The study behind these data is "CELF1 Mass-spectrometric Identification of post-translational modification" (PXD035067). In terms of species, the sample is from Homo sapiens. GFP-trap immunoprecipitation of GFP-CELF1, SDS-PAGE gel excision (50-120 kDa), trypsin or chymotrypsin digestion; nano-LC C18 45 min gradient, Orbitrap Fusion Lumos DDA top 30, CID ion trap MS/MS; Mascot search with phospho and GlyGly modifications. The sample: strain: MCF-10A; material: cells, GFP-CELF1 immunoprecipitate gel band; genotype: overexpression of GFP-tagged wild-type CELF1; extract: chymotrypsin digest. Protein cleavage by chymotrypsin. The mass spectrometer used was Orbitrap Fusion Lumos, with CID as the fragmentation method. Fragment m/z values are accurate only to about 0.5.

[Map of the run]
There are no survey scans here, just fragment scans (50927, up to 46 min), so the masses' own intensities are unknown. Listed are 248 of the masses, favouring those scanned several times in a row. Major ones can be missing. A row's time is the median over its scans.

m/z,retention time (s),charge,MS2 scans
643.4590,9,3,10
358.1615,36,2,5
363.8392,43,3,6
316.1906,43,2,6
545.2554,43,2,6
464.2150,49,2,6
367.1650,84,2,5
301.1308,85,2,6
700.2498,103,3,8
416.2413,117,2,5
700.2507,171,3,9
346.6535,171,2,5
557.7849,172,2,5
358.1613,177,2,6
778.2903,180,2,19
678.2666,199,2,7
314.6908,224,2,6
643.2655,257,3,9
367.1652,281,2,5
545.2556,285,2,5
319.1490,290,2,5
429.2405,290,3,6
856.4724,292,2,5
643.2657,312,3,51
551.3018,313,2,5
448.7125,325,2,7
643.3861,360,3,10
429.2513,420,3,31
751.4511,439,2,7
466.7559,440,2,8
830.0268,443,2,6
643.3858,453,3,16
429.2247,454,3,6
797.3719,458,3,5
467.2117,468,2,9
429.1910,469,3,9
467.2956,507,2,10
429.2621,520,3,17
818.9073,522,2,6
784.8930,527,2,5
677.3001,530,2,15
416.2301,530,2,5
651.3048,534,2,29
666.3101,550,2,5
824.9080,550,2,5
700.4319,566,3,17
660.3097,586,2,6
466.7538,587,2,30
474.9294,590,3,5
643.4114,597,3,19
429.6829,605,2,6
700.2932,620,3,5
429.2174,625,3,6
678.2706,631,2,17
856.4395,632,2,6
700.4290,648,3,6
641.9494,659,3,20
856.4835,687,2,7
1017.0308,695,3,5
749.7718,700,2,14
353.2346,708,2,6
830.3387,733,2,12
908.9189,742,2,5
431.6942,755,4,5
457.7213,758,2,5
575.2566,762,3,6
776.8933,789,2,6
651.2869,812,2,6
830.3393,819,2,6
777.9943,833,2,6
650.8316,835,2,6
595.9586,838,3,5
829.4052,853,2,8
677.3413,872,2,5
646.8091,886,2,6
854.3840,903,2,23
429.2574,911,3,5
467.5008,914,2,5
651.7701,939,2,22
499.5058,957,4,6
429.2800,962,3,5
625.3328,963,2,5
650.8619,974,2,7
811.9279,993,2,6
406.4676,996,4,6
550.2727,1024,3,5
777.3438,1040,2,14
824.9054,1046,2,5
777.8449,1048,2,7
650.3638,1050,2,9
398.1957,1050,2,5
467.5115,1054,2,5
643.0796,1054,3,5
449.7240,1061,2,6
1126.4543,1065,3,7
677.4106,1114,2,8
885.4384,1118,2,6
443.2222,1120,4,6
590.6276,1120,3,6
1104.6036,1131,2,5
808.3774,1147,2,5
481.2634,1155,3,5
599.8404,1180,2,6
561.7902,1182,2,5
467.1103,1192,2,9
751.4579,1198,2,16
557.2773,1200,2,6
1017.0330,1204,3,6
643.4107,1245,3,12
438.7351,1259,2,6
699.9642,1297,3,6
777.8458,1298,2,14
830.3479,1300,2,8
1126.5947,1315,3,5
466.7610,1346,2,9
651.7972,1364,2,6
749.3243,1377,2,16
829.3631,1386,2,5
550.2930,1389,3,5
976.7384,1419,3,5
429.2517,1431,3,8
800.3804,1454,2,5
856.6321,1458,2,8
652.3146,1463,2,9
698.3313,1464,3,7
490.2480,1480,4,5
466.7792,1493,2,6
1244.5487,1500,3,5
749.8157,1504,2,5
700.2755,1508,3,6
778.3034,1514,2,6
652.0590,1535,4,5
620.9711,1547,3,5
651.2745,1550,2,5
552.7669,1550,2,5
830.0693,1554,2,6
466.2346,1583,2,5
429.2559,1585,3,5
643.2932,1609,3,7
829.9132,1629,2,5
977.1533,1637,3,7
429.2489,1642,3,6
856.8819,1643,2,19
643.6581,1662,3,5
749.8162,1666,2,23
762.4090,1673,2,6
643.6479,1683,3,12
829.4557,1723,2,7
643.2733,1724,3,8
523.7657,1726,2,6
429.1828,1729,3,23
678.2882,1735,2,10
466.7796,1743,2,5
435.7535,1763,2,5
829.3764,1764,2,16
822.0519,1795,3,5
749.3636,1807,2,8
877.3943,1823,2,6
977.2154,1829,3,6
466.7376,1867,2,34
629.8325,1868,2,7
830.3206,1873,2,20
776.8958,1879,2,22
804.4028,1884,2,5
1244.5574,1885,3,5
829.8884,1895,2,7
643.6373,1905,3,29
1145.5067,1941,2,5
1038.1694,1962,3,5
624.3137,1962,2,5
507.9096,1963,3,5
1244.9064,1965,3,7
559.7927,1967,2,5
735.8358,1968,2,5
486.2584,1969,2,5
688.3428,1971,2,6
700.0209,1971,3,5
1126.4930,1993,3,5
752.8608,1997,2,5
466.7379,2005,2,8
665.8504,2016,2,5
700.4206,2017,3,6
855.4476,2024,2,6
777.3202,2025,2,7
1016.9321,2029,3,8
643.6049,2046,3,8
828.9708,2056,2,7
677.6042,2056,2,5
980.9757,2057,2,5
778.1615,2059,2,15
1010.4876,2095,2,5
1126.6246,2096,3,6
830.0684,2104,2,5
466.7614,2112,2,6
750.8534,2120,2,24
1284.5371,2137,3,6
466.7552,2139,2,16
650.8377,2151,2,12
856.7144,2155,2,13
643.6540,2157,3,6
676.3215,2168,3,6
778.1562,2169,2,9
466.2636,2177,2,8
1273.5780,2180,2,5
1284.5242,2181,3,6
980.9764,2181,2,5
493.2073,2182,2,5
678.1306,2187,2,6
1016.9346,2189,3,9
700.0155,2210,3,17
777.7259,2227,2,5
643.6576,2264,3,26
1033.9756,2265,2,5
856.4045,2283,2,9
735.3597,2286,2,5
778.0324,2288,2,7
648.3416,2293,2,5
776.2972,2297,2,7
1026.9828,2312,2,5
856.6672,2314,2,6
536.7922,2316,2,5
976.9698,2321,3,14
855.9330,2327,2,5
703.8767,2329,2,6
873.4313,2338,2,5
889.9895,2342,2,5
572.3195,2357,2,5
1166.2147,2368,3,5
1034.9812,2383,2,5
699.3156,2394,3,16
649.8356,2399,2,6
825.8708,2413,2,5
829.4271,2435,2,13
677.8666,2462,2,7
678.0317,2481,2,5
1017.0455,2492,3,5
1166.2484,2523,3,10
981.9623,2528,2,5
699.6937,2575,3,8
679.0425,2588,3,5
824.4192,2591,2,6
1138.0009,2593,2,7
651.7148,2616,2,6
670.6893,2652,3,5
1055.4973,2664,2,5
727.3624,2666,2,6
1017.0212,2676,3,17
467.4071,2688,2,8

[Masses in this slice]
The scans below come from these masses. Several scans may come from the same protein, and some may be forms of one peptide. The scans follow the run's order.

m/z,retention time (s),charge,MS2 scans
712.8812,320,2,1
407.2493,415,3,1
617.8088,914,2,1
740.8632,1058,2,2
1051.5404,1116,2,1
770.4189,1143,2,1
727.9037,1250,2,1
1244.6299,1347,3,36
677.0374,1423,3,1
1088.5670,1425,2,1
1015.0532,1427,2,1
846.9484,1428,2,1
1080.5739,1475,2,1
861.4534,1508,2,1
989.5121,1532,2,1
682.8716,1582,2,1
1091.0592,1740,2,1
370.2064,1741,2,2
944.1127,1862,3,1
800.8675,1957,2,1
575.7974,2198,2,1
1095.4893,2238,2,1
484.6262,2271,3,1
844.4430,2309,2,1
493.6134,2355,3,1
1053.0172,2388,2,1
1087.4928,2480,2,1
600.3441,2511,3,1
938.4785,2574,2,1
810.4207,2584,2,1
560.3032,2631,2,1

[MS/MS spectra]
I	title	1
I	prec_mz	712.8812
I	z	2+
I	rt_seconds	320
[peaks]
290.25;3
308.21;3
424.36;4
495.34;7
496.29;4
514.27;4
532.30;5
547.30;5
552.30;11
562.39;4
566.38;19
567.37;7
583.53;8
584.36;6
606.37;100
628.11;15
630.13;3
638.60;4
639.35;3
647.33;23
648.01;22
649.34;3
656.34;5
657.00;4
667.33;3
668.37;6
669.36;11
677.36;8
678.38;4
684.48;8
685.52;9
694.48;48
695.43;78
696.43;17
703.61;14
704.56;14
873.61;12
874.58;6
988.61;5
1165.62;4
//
Fragment assignments: y7 = 873.61 | y8 = 988.61 | y10^2 = 628.11 | y11^2 = 684.48 | b3 = 308.21 | b5 = 552.30 | b10 = 1165.62 | b10^2 = 583.53 | b11^2 = 647.33 | b3-H2O = 290.25 | precursor-H2O^2 = 703.61 | y7 M+1 = 874.58
Interpretation: GIHEDSQNRKKL - 0.99
Protein: Heat shock protein HSP 90-alpha (HSP90AA1, P07900)

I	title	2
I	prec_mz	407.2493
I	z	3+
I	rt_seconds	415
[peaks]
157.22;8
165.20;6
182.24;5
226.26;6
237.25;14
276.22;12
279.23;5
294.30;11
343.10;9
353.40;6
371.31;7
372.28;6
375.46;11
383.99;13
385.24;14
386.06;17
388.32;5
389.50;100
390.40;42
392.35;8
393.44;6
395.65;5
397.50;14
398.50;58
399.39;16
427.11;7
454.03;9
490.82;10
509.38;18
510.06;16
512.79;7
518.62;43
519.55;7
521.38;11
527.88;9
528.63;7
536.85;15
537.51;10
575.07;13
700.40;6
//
Fragment assignments: y2 = 294.30 | y4 = 521.38 | y6^2 = 389.50 | y7^2 = 454.03 | y8^2 = 518.62 | y9^2 = 575.07 | b9^2 = 527.88 | y2-H2O = 276.22 | y8-H2O^2 = 509.38 | a2 = 157.22
Interpretation: ALEKEKVKKF - 0.99
Protein: DNA replication licensing factor MCM7 (MCM7, P33993)

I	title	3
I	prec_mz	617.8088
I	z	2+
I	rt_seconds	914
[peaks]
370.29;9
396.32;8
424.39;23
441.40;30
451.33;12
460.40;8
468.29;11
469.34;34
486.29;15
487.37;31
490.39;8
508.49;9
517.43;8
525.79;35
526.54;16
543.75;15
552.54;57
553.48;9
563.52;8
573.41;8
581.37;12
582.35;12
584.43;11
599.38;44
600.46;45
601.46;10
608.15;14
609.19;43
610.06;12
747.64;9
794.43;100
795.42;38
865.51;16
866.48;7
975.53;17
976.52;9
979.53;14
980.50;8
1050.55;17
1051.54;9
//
Fragment assignments: y8 = 794.43 | y9 = 865.51 | y10 = 979.53 | y10^2 = 490.39 | y11 = 1050.55 | y11^2 = 525.79 | b4 = 370.29 | b5 = 441.40 | b11 = 975.53 | b12^2 = 552.54 | y12-H2O^2 = 573.41 | precursor-H2O^2 = 609.19 | y8 M+1 = 795.42 | y9 M+1 = 866.48 | b11 M+1 = 976.52 | y10 M+1 = 980.50 | y11 M+1 = 1051.54
Interpretation: AIANAPGDHGAQL - 0.99
Protein: Transcription factor Sp1 (SP1, P08047)

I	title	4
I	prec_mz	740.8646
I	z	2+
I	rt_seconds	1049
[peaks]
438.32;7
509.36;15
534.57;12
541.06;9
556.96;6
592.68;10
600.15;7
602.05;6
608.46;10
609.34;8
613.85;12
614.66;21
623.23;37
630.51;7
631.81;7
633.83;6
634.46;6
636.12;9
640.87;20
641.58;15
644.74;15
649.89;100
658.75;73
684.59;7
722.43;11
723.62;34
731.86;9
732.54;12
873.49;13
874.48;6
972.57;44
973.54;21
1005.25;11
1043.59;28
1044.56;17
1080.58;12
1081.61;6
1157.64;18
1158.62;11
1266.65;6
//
Fragment assignments: y4 = 438.32 | y5 = 509.36 | y6 = 608.46 | y10 = 1080.58 | y10^2 = 541.06 | y12 = 1266.65 | y12^2 = 633.83 | y13^2 = 684.59 | b6 = 630.51 | b8 = 873.49 | b9 = 972.57 | b10 = 1043.59 | b11 = 1157.64 | b12^2 = 623.23 | b13^2 = 658.75 | precursor-H2O^2 = 731.86 | b8 M+1 = 874.48 | b9 M+1 = 973.54 | b10 M+1 = 1044.56 | y10 M+1 = 1081.61 | b11 M+1 = 1158.62
Interpretation: ITGETKDQVANSAF - 0.60 or ITGESKEQVANSAF - 0.40
The fragments do not clearly separate these candidates.
Protein: Heat shock protein HSP 90-alpha (HSP90AA1, P07900) (or a close relative), if the peptide is right

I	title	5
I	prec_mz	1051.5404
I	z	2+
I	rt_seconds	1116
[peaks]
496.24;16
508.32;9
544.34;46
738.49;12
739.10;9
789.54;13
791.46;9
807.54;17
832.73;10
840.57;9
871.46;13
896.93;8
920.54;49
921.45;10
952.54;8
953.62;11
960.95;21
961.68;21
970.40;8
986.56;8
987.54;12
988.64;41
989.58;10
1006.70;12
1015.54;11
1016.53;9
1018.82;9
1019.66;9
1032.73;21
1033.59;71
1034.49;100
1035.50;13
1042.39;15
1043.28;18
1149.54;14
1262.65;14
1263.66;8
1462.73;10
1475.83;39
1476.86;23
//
Fragment assignments: y7 = 920.54 | y9 = 1149.54 | y10 = 1262.65 | y12 = 1462.73 | b8 = 840.57 | b9 = 953.62 | b15^2 = 832.73 | b16^2 = 896.93 | y7 M+1 = 921.45 | y10 M+1 = 1263.66
Interpretation: LVAEKVTVITKHNDDEQY - 0.90
Protein: Heat shock protein HSP 90-alpha (HSP90AA1, P07900) (or a close relative)

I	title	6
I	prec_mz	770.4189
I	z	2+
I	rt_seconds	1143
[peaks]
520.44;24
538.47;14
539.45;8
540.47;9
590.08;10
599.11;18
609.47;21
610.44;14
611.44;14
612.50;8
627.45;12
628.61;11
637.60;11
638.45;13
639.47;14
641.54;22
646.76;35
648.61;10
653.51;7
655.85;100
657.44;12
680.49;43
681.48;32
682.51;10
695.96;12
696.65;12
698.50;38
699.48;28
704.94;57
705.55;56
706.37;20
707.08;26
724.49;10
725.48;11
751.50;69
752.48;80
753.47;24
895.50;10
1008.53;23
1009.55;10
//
Fragment assignments: b8 = 895.50 | b9 = 1008.53 | b13^2 = 704.94 | y6-H2O = 627.45 | b9 M+1 = 1009.55
Interpretation: KHEKEDGAISTIVL - 0.90
Protein: T-complex protein 1 subunit theta (CCT8, P50990)

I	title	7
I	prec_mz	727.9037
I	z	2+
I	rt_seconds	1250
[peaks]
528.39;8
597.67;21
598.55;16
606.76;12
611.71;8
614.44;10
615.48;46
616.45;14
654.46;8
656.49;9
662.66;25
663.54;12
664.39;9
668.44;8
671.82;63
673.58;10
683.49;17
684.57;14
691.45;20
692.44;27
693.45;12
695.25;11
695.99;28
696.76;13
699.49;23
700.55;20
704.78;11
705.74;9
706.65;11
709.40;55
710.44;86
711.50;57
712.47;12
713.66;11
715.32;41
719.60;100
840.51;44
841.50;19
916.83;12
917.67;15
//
Fragment assignments: y5 = 615.48 | b6 = 668.44 | b8 = 840.51 | y5 M+1 = 616.45 | b8 M+1 = 841.50
Interpretation: NRVAVQGDVVREL - 0.90
Protein: Bifunctional glutamate/proline--tRNA ligase (EPRS1, P07814)

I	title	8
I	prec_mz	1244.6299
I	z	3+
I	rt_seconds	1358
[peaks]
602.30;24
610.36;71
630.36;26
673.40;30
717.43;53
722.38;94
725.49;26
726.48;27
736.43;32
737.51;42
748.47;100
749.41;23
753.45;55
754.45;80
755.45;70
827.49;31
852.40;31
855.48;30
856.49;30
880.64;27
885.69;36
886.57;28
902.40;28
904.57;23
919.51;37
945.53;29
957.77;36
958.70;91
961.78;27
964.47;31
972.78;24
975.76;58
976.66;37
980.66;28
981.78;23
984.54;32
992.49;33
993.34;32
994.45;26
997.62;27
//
Fragment assignments: none made
Interpretation: no peptide assigned

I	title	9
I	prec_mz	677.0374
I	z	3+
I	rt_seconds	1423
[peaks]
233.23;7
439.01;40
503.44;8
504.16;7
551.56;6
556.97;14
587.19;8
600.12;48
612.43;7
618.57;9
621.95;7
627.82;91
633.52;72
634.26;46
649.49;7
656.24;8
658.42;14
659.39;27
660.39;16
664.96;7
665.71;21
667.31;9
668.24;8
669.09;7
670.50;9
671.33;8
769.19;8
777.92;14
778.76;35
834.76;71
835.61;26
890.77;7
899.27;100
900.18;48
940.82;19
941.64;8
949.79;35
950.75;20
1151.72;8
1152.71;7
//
Fragment assignments: y2 = 233.23 | y15^3 = 587.19 | b6 = 649.49 | b9^2 = 503.44 | b14^2 = 777.92 | b15^2 = 834.76 | b15^3 = 556.97 | b16^2 = 899.27 | b17^2 = 949.79 | b17^3 = 633.52 | b14-H2O^2 = 769.19 | b16^3 or b11-H2O^2 = 600.12
Interpretation: AAKKHLEINPDHSIIETL - 0.90
Protein: Heat shock protein HSP 90-alpha (HSP90AA1, P07900)

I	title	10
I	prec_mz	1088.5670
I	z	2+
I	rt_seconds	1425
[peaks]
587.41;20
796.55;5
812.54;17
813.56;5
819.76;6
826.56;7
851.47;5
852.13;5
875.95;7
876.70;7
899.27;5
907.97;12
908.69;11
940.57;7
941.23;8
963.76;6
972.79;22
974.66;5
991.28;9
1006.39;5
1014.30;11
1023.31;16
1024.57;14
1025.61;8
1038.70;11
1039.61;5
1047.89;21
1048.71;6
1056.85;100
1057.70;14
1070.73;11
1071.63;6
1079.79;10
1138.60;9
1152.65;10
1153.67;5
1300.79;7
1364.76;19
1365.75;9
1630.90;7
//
Compared with scan 9, this peptide measures about 147.03 Da heavier. Moved by the same mass, divided by the ion's charge: that scan's b6 to 796.55 (b7 here), b14^2 to 851.47 (b15^2 here), b15^2 to 907.97 (b16^2 here), b16^2 to 972.79 (b17^2 here), b17^2 to 1023.31 (b18^2 here).
Fragment assignments: y7 = 812.54 | y9 = 1024.57 | y10 = 1138.60 | y14 = 1630.90 | b7 = 796.55 | b9 = 1038.70 | b10 = 1152.65 | b12 = 1364.76 | b15^2 = 851.47 | b16^2 = 907.97 | b17^2 = 972.79 | b18^2 = 1023.31 | precursor-H2O^2 = 1079.79 | y7 M+1 = 813.56 | y9 M+1 = 1025.61 | b9 M+1 = 1039.61 | b10 M+1 = 1153.67 | b12 M+1 = 1365.75
Interpretation: M(ox)AAKKHLEINPDHSIIETL - 0.99
Protein: Heat shock protein HSP 90-alpha (HSP90AA1, P07900)

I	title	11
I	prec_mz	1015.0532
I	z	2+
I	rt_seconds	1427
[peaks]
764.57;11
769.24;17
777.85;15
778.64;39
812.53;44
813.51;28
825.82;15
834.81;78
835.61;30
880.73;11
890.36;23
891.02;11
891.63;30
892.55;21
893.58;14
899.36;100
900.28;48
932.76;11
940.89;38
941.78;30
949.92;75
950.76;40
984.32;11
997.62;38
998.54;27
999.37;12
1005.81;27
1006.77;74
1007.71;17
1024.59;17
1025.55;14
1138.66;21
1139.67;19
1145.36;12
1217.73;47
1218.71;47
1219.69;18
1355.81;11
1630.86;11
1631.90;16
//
Against scan 10, this peptide measures about 147.03 Da lighter. Shared peaks include scan 10's y7, y9, y10 and y14. Shifted by that mass, divided by the ion's charge: scan 10's b9 to 891.63 (b8 here), b12 to 1217.73 (b11 here), b16^2 to 834.81 (b15^2 here).
Fragment assignments: y7 = 812.53 | y9 = 1024.59 | y10 = 1138.66 | y14 = 1630.86 | b7 = 778.64 | b8 = 891.63 | b11 = 1217.73 | b15^2 = 834.81 | y7 M+1 = 813.51 | b8 M+1 = 892.55
Interpretation: AAKKHLEINPDHSIIETL - 0.99
Protein: Heat shock protein HSP 90-alpha (HSP90AA1, P07900)

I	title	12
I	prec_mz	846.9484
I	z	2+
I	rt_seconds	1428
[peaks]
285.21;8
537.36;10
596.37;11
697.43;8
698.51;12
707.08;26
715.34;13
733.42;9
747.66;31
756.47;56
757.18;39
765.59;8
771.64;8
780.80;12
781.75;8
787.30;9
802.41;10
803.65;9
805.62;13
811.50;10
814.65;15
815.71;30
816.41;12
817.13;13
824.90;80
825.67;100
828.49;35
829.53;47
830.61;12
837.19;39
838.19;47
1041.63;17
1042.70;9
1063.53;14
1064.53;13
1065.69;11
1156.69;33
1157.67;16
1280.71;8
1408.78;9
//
Fragment assignments: y4 = 537.36 | y6 = 765.59 | y11 = 1280.71 | y12 = 1408.78 | b2 = 285.21 | b7 = 815.71 | b9 = 1041.63 | b10 = 1156.69 | b12^2 = 707.08 | b13^2 = 756.47 | y9-NH3 = 1063.53 | b5-NH3 = 596.37 | precursor-H2O^2 = 838.19 | b9 M+1 = 1042.70 | b10 M+1 = 1157.67
Interpretation: FHKTVSDLIDQKVY - 0.99
Protein: Eukaryotic translation initiation factor 3 subunit L (EIF3L, Q9Y262)

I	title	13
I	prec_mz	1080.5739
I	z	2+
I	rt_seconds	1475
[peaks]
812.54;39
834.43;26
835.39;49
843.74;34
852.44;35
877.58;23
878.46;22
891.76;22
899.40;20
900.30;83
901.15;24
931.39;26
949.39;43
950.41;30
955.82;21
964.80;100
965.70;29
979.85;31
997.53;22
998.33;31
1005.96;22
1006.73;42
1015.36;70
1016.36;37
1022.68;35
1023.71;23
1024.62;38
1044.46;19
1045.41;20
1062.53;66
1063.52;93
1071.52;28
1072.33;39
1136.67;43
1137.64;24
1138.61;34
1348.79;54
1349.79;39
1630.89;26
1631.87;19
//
Relative to scan 10, the neutral mass is about 15.99 Da lighter. Shared peaks include scan 10's y7, y9, y10 and y14. Moved by the same mass, divided by the ion's charge: that scan's b9 to 1022.68, b10 to 1136.67, b12 to 1348.79, b15^2 to 843.74, b16^2 to 900.30.
Fragment assignments: y7 = 812.54 | y9 = 1024.62 | y10 = 1138.61 | y14 = 1630.89 | y17^2 = 979.85 | b9 = 1022.68 | b10 = 1136.67 | b12 = 1348.79 | b15^2 = 843.74 | b16^2 = 900.30 | b17^2 = 964.80 | y18^2 or b18^2 = 1015.36 | precursor-H2O^2 = 1071.52 | b9 M+1 = 1023.71 | b10 M+1 = 1137.64 | b12 M+1 = 1349.79 | y14 M+1 = 1631.87
Interpretation: MAAKKHLEINPDHSIIETL - 0.99
Protein: Heat shock protein HSP 90-alpha (HSP90AA1, P07900)

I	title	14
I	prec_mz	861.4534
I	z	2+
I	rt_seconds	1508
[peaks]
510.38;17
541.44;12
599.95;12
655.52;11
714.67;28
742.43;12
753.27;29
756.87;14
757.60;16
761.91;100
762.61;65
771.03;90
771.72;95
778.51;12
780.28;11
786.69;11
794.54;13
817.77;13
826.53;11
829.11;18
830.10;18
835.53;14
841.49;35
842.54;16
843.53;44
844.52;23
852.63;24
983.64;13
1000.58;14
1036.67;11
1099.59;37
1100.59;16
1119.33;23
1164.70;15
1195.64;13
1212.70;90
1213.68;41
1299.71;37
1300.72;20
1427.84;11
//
Fragment assignments: y4 = 510.38 | y9 = 1036.67 | y10 = 1164.70 | b8 = 757.60 | b10 = 1000.58 | b11 = 1099.59 | b12 = 1212.70 | b13 = 1299.71 | b14 = 1427.84 | b14^2 = 714.67 | b15^2 = 771.03 | b12-NH3 = 1195.64 | b6-NH3 or b11-H2O^2 = 541.44 | precursor-H2O^2 = 852.63 | b11 M+1 = 1100.59 | b12 M+1 = 1213.68 | b13 M+1 = 1300.72
Interpretation: AENSGVKANEVISKLY - 0.99
Protein: T-complex protein 1 subunit theta (CCT8, P50990)

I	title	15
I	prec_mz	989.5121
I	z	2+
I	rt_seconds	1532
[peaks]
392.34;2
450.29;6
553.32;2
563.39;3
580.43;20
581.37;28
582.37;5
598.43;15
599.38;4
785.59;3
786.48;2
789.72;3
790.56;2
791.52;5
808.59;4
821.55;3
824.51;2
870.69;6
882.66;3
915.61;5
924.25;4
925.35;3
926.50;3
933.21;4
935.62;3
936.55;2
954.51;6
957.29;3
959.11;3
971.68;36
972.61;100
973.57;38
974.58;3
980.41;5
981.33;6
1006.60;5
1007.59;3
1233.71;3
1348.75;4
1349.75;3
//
Fragment assignments: y7 = 821.55 | y8 = 935.62 | y9 = 1006.60 | y10^2 = 553.32 | y11 = 1233.71 | y12 = 1348.75 | y14^2 = 789.72 | y16^2 = 882.66 | y17^2 = 933.21 | b9 = 972.61 | b9-H2O = 954.51 | y8 M+1 = 936.55 | b9 M+1 = 973.57 | y9 M+1 = 1007.59 | y12 M+1 = 1349.75
Interpretation: ITGETKDQVANSAFVERL - 0.99
Protein: Heat shock protein HSP 90-alpha (HSP90AA1, P07900)

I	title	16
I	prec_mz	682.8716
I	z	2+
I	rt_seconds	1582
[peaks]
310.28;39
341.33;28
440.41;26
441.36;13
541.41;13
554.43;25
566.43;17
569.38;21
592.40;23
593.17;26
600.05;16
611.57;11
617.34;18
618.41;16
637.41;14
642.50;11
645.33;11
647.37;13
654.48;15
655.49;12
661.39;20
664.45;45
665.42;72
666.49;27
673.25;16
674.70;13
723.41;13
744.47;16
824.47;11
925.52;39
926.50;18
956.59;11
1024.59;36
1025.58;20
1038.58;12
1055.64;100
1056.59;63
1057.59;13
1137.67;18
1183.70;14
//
Fragment assignments: y2 = 310.28 | y6 = 723.41 | y7 = 824.47 | y8 = 925.52 | y9 = 1024.59 | y10 = 1137.67 | y10^2 = 569.38 | b3 = 341.33 | b4 = 440.41 | b5 = 541.41 | b6 = 642.50 | b9 = 956.59 | b10 = 1055.64 | b11 = 1183.70 | b11^2 = 592.40 | b10-NH3 = 1038.58 | y8 M+1 = 926.50 | y9 M+1 = 1025.58 | b10 M+1 = 1056.59
Interpretation: NLLVTTGQEVKY - 0.99
Protein: Exportin-2 (CSE1L, P55060)

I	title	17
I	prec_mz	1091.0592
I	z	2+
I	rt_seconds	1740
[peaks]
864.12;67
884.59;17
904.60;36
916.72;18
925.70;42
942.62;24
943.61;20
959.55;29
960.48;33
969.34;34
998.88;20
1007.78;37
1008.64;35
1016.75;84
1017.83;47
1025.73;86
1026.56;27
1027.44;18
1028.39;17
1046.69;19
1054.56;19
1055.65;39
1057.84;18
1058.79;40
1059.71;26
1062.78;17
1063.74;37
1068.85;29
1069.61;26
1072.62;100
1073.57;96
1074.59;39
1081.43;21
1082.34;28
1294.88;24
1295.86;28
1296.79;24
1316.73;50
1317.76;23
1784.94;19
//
Fragment assignments: y18 = 1784.94 | b9 = 904.60 | b13 = 1316.73 | b19^2 = 925.70 | b21^2 = 1025.73 | precursor-H2O^2 = 1082.34 | b13 M+1 = 1317.76
Interpretation: KPGNPPAEIGQNISSNSSASIL - 0.90
Protein: Bifunctional glutamate/proline--tRNA ligase (EPRS1, P07814)

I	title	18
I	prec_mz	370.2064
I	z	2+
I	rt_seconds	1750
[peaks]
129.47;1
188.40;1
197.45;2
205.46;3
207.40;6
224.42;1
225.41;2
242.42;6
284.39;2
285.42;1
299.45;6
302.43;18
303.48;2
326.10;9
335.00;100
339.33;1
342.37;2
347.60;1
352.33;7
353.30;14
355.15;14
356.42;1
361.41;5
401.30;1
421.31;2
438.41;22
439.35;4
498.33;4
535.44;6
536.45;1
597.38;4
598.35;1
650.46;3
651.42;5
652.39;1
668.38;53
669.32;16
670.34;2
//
Fragment assignments: y1 = 205.46 | y2 = 302.43 | y4 = 498.33 | y5 = 597.38 | y6 = 668.38 | b3 = 242.42 | b5 = 438.41 | b6 = 535.44 | y6-H2O = 650.46 | precursor-H2O^2 = 361.41 | b5 M+1 = 439.35 | b6 M+1 = 536.45 | y5 M+1 = 598.35 | y6 M+1 = 669.32
Interpretation: AAVPVPW - 0.85 or other - 0.15
Protein: Guanine nucleotide exchange factor for Rab-3A (RAB3IL1, Q8TBN0)

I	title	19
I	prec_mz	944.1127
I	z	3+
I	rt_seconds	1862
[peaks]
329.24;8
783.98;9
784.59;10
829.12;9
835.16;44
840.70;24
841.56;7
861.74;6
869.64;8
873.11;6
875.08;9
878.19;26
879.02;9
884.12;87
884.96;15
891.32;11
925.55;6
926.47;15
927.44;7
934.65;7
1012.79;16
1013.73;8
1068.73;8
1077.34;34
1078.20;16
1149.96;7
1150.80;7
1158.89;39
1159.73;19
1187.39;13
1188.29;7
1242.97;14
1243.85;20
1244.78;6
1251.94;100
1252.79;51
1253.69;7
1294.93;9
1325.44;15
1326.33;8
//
Fragment assignments: y2 = 329.24 | y21^2 = 1294.93 | b13^2 = 783.98 | b14^2 = 840.70 | b15^2 = 891.32 | b17^2 = 1012.79 | b18^2 = 1077.34 | b19^2 = 1158.89 | b20^2 = 1187.39 | b21^2 = 1251.94 | b21^3 = 835.16 | b22^2 = 1325.44 | b22^3 = 884.12 | b21-H2O^2 or b21-NH3^2 = 1242.97
Interpretation: NKTKPIWTRNPDDITNEEYGEFY - 0.99
Protein: Heat shock protein HSP 90-alpha (HSP90AA1, P07900)

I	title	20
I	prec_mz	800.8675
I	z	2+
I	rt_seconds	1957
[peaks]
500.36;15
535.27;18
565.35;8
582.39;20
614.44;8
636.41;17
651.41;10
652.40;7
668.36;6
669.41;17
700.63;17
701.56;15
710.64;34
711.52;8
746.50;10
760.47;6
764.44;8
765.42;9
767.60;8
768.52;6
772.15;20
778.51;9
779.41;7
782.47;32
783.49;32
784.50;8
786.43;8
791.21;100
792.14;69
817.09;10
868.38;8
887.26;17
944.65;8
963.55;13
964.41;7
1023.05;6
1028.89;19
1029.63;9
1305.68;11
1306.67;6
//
Fragment assignments: y5 = 668.36 | y7 = 868.38 | b11 = 1305.68 | b12^2 = 710.64 | y4-H2O = 535.27 | y5-NH3 = 651.41 | b7-H2O = 786.43 | b11 M+1 = 1306.67
Interpretation: ELFTELAEDKENY - 0.90
Protein: Heat shock protein HSP 90-alpha (HSP90AA1, P07900)

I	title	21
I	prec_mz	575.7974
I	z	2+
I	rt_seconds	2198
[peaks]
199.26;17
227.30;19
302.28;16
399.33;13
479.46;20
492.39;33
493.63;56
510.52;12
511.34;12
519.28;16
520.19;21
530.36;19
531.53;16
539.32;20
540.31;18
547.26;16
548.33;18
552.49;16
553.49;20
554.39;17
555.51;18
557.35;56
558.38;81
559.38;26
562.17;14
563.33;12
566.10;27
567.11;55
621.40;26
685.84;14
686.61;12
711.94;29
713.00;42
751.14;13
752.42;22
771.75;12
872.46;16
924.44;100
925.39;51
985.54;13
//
Fragment assignments: y4 = 492.39 | y5 = 621.40 | y6 = 752.42 | y8 = 924.44 | y9^2 = 519.28 | b2 = 227.30 | b4 = 399.33 | b5 = 530.36 | b8 = 872.46 | b9 = 985.54 | b9^2 = 493.63 | a2 = 199.26 | precursor-H2O^2 = 567.11 | y8 M+1 = 925.39
Interpretation: LLGDMEGRLF - 0.99
Protein: DNA damage-binding protein 1 (DDB1, Q16531)

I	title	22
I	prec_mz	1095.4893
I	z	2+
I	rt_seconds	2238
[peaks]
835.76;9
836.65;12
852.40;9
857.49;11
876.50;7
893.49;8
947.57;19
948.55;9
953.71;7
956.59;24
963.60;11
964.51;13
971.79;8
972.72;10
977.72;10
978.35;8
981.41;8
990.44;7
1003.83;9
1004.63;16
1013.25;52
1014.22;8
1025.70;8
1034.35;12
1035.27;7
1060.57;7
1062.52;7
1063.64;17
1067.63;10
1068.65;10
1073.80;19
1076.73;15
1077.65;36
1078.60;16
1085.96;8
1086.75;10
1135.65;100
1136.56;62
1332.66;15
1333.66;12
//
Fragment assignments: y9 = 1073.80 | y16^2 = 953.71 | b8 = 947.57 | b9 = 1004.63 | b18^2 = 1013.25 | precursor-H2O^2 = 1086.75 | b8 M+1 = 948.55
Interpretation: AVNFPM(ox)RDGIDDESYGQIF - 0.90
Protein: Histone deacetylase 2 (HDAC2, Q92769)

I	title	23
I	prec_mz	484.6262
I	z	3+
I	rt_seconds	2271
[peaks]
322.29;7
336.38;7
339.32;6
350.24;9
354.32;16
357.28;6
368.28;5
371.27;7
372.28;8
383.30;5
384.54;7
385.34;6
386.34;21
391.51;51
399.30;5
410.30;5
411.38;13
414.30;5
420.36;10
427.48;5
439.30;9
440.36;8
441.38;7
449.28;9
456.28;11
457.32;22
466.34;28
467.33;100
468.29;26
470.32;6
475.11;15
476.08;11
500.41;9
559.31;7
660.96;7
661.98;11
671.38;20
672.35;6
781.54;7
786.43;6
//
Fragment assignments: y4 = 500.41 | y7 = 781.54 | y7^2 = 391.51 | y12^2 = 661.98 | b6 = 671.38 | b6^2 = 336.38 | b8^2 = 420.36 | b12^2 = 660.96 | b8-H2O^2 = 411.38 | b6 M+1 = 672.35
Interpretation: ERTGNIPALVRLL - 0.80 or other - 0.20
Protein: Exportin-2 (CSE1L, P55060), if the peptide is right

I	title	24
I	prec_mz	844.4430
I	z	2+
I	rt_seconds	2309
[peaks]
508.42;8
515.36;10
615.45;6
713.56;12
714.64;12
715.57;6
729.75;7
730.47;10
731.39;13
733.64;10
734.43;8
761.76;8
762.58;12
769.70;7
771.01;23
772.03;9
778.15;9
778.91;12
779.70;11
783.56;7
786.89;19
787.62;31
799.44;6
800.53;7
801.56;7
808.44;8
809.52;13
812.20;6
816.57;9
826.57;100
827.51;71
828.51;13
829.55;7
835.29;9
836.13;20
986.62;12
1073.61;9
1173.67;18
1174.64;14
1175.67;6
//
Fragment assignments: y5 = 615.45 | y10 = 1173.67 | b5 = 515.36 | b7 = 730.47 | b10 = 1073.61 | y10 M+1 = 1174.64
Interpretation: TTQAISQETLQNLQL - 0.90
Protein: Transcription factor Sp1 (SP1, P08047)

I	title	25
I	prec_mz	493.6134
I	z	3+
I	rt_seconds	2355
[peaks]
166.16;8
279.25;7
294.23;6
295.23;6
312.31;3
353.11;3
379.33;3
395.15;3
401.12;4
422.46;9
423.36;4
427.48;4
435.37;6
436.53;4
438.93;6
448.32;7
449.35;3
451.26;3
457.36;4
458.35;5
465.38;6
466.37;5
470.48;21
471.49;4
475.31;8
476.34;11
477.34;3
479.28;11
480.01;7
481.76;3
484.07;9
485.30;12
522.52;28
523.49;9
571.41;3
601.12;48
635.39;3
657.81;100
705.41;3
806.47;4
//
Fragment assignments: y1 = 166.16 | y2 = 279.25 | y3 = 435.37 | y4 = 522.52 | y5 = 635.39 | b4 = 458.35 | b5 = 571.41 | b7^2 = 379.33 | b9^2 = 479.28 | b11^2 = 601.12 | b12^2 = 657.81 | y6-NH3 = 705.41 | b9-H2O^2 = 470.48 | y4 M+1 = 523.49
Interpretation: RSTIIGESISRLF - 0.99
Protein: Arginine--tRNA ligase, cytoplasmic (RARS1, P54136)

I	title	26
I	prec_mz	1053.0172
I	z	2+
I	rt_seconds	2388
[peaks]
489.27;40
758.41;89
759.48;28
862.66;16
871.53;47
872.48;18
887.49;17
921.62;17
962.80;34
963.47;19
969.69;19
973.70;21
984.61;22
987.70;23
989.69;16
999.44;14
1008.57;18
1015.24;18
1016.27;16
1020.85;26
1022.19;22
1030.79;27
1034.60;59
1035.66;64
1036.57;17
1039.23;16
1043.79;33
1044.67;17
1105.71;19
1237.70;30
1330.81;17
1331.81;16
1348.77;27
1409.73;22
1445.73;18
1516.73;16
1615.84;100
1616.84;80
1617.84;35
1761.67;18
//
Fragment assignments: y4 = 489.27 | y8 = 871.53 | y10 = 1105.71 | b9 = 999.44 | b13 = 1445.73 | b14 = 1516.73 | b15 = 1615.84 | b17^2 = 921.62 | precursor-H2O^2 = 1043.79 | y8 M+1 = 872.48 | b15 M+1 = 1616.84
Interpretation: KQENVEAEASM(ox)VIAVPEPF as its M+1 isotope - 0.90
Protein: DNA damage-binding protein 1 (DDB1, Q16531)

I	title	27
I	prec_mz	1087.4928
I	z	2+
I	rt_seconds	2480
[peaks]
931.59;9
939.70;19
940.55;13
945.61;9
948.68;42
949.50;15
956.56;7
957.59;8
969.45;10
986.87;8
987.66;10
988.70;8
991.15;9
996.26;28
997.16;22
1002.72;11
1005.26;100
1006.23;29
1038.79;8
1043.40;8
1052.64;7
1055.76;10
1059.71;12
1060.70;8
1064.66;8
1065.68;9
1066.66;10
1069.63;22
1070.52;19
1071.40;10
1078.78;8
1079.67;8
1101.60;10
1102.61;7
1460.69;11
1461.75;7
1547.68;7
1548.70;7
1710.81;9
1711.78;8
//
Relative to scan 22, this peptide measures about 15.99 Da lighter. Moved by the same mass, divided by the ion's charge: that scan's b8 to 931.59, b18^2 to 1005.26, y16^2 to 945.61.
Fragment assignments: y16^2 = 945.61 | y17^2 = 1002.72 | b8 = 931.59 | b10 = 1101.60 | b13 = 1460.69 | b14 = 1547.68 | b15 = 1710.81 | b17^2 = 948.68 | b18^2 = 1005.26 | precursor-H2O^2 = 1078.78 | b10 M+1 = 1102.61 | b13 M+1 = 1461.75 | b14 M+1 = 1548.70 | b15 M+1 = 1711.78
Interpretation: AVNFPMRDGIDDESYGQIF - 0.99
Protein: Histone deacetylase 2 (HDAC2, Q92769)

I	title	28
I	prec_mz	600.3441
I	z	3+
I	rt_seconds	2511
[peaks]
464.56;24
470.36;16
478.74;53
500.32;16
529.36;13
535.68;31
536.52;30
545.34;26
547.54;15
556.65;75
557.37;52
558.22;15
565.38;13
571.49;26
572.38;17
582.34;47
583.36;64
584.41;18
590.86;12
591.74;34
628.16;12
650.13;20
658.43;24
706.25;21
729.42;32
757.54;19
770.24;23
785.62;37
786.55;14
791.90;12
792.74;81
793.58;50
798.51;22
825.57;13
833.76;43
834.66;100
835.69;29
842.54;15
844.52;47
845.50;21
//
Fragment assignments: y4 = 545.34 | y5 = 658.43 | y7 = 844.52 | y13^2 = 785.62 | b7 = 842.54 | b10^2 = 571.49 | b11^2 = 628.16 | b12^2 = 706.25 | b13^2 = 770.24 | b14^2 = 834.66 | y9^2 or b9^2 = 535.68 | y6 or b6 = 729.42 | y7 M+1 = 845.50
Interpretation: TKLKEELIDAIRQEL - 0.99
Protein: Protein enabled homolog (ENAH, Q8N8S7)

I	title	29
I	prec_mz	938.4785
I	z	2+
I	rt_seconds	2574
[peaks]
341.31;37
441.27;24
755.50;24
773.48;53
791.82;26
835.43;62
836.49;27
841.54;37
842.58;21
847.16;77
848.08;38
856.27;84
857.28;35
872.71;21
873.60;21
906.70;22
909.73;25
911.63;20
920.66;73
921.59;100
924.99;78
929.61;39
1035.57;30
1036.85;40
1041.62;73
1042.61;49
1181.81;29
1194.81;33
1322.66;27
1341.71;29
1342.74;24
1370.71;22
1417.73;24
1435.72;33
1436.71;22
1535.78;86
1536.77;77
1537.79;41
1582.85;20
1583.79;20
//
Fragment assignments: y7 = 835.43 | y9 = 1035.57 | y13 = 1535.78 | b3 = 341.31 | b7 = 841.54 | b9 = 1041.62 | b12 = 1341.71 | b14 = 1582.85 | precursor-H2O^2 = 929.61 | y7 M+1 = 836.49 | b7 M+1 = 842.58 | b9 M+1 = 1042.61 | b12 M+1 = 1342.74 | y13 M+1 = 1536.77 | b14 M+1 = 1583.79
Interpretation: QVIPQFQTVDGQQLQF - 0.90
Protein: Transcription factor Sp1 (SP1, P08047)

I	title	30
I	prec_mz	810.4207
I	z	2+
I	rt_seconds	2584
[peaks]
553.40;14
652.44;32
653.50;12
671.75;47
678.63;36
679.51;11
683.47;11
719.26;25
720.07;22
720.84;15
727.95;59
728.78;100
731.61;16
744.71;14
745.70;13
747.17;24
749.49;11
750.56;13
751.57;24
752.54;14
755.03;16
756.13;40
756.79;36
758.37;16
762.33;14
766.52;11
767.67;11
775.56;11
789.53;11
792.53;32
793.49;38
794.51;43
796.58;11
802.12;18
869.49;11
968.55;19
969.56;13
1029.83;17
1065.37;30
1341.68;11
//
Fragment assignments: y7 = 869.49 | y8 = 968.55 | b6 = 553.40 | b7 = 652.44 | b8 = 751.57 | b13 = 1341.68 | b14^2 = 727.95 | b7 M+1 = 653.50 | b8 M+1 = 752.54 | y8 M+1 = 969.56
Interpretation: KANPAAVVNFEEALF - 0.90
Protein: Exportin-2 (CSE1L, P55060)

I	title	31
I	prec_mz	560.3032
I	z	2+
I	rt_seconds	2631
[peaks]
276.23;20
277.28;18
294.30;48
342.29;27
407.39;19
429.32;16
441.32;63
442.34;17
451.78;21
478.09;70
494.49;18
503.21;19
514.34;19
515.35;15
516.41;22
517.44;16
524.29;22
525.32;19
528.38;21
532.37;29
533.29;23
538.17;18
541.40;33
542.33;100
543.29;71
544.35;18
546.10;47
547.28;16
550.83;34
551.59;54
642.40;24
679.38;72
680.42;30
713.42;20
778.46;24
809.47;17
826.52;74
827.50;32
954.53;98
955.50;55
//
Fragment assignments: y2 = 294.30 | y3 = 407.39 | y6 = 679.38 | y7 = 778.46 | b3 = 342.29 | b4 = 441.32 | b5 = 528.38 | b6 = 642.40 | b7 = 713.42 | b8 = 826.52 | b9 = 954.53 | y2-H2O = 276.23 | b8-NH3 = 809.47 | precursor-H2O^2 = 551.59 | b4 M+1 = 442.34 | y6 M+1 = 680.42 | b8 M+1 = 827.50 | b9 M+1 = 955.50
Interpretation: DLLVSNAIQF - 0.99
Protein: Exportin-2 (CSE1L, P55060)

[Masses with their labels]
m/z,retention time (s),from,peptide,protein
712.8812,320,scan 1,GIHEDSQNRKKL,HSP90AA1
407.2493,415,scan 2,ALEKEKVKKF,MCM7
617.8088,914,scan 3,AIANAPGDHGAQL,SP1
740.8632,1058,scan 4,ITGETKDQVANSAF (uncertain),"HSP90AA1 (or a close relative), if the peptide is right"
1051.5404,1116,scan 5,LVAEKVTVITKHNDDEQY,HSP90AA1 (or a close relative)
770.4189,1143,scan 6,KHEKEDGAISTIVL,CCT8
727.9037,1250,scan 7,NRVAVQGDVVREL,EPRS1
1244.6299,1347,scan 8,unknown,-
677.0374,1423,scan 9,AAKKHLEINPDHSIIETL,HSP90AA1
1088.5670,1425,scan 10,M(ox)AAKKHLEINPDHSIIETL,HSP90AA1
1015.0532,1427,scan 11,AAKKHLEINPDHSIIETL,HSP90AA1
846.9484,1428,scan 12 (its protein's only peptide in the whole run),FHKTVSDLIDQKVY,EIF3L (rests on one peptide)
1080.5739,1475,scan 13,MAAKKHLEINPDHSIIETL,HSP90AA1
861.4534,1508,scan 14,AENSGVKANEVISKLY,CCT8
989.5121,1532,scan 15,ITGETKDQVANSAFVERL,HSP90AA1
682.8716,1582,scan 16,NLLVTTGQEVKY,CSE1L
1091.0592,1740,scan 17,KPGNPPAEIGQNISSNSSASIL,EPRS1
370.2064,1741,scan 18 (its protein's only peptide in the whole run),AAVPVPW,RAB3IL1 (rests on one peptide)
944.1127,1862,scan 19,NKTKPIWTRNPDDITNEEYGEFY,HSP90AA1
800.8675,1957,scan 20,ELFTELAEDKENY,HSP90AA1
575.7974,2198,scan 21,LLGDMEGRLF,DDB1
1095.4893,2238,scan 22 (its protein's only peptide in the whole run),AVNFPM(ox)RDGIDDESYGQIF,HDAC2 (rests on one peptide)
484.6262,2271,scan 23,ERTGNIPALVRLL (uncertain),"CSE1L, if the peptide is right"
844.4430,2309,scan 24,TTQAISQETLQNLQL,SP1
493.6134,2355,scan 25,RSTIIGESISRLF,RARS1
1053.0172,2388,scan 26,KQENVEAEASM(ox)VIAVPEPF as its M+1 isotope,DDB1
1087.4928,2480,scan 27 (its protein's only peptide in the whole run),AVNFPMRDGIDDESYGQIF,HDAC2 (rests on one peptide)
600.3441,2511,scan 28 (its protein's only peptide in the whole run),TKLKEELIDAIRQEL,ENAH (rests on one peptide)
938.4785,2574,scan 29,QVIPQFQTVDGQQLQF,SP1
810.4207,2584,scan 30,KANPAAVVNFEEALF,CSE1L
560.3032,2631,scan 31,DLLVSNAIQF,CSE1L

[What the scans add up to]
- Scans 1, 5, 9, 10, 11, 13, 15, 19 and 20: 7 peptides of Heat shock protein HSP 90-alpha (HSP90AA1, P07900). These scans cover residues 143-160, 291-313, 422-434, 448-459, 494-511 and 628-646 of its 732 residues. 1 of the peptides could also come from a close relative. Scan 4 may belong here too.
- Scans 3, 24 and 29: 3 peptides of Transcription factor Sp1 (SP1, P08047). These scans cover residues 174-189, 426-440 and 553-565 of its 785 residues.
- Scans 6 and 14: 2 peptides of T-complex protein 1 subunit theta (CCT8, P50990). These scans cover residues 364-377 and 453-468 of its 548 residues.
- Scans 7 and 17: 2 peptides of Bifunctional glutamate/proline--tRNA ligase (EPRS1, P07814). These scans cover residues 755-767 and 800-821 of its 1512 residues.
- Scans 16, 30 and 31: 3 peptides of Exportin-2 (CSE1L, P55060). These scans cover residues 299-320 and 631-645 of its 971 residues. Scan 23 may belong here too.
- Scans 21 and 26: 2 peptides of DNA damage-binding protein 1 (DDB1, Q16531). These scans cover residues 208-226 and 272-281 of its 1140 residues.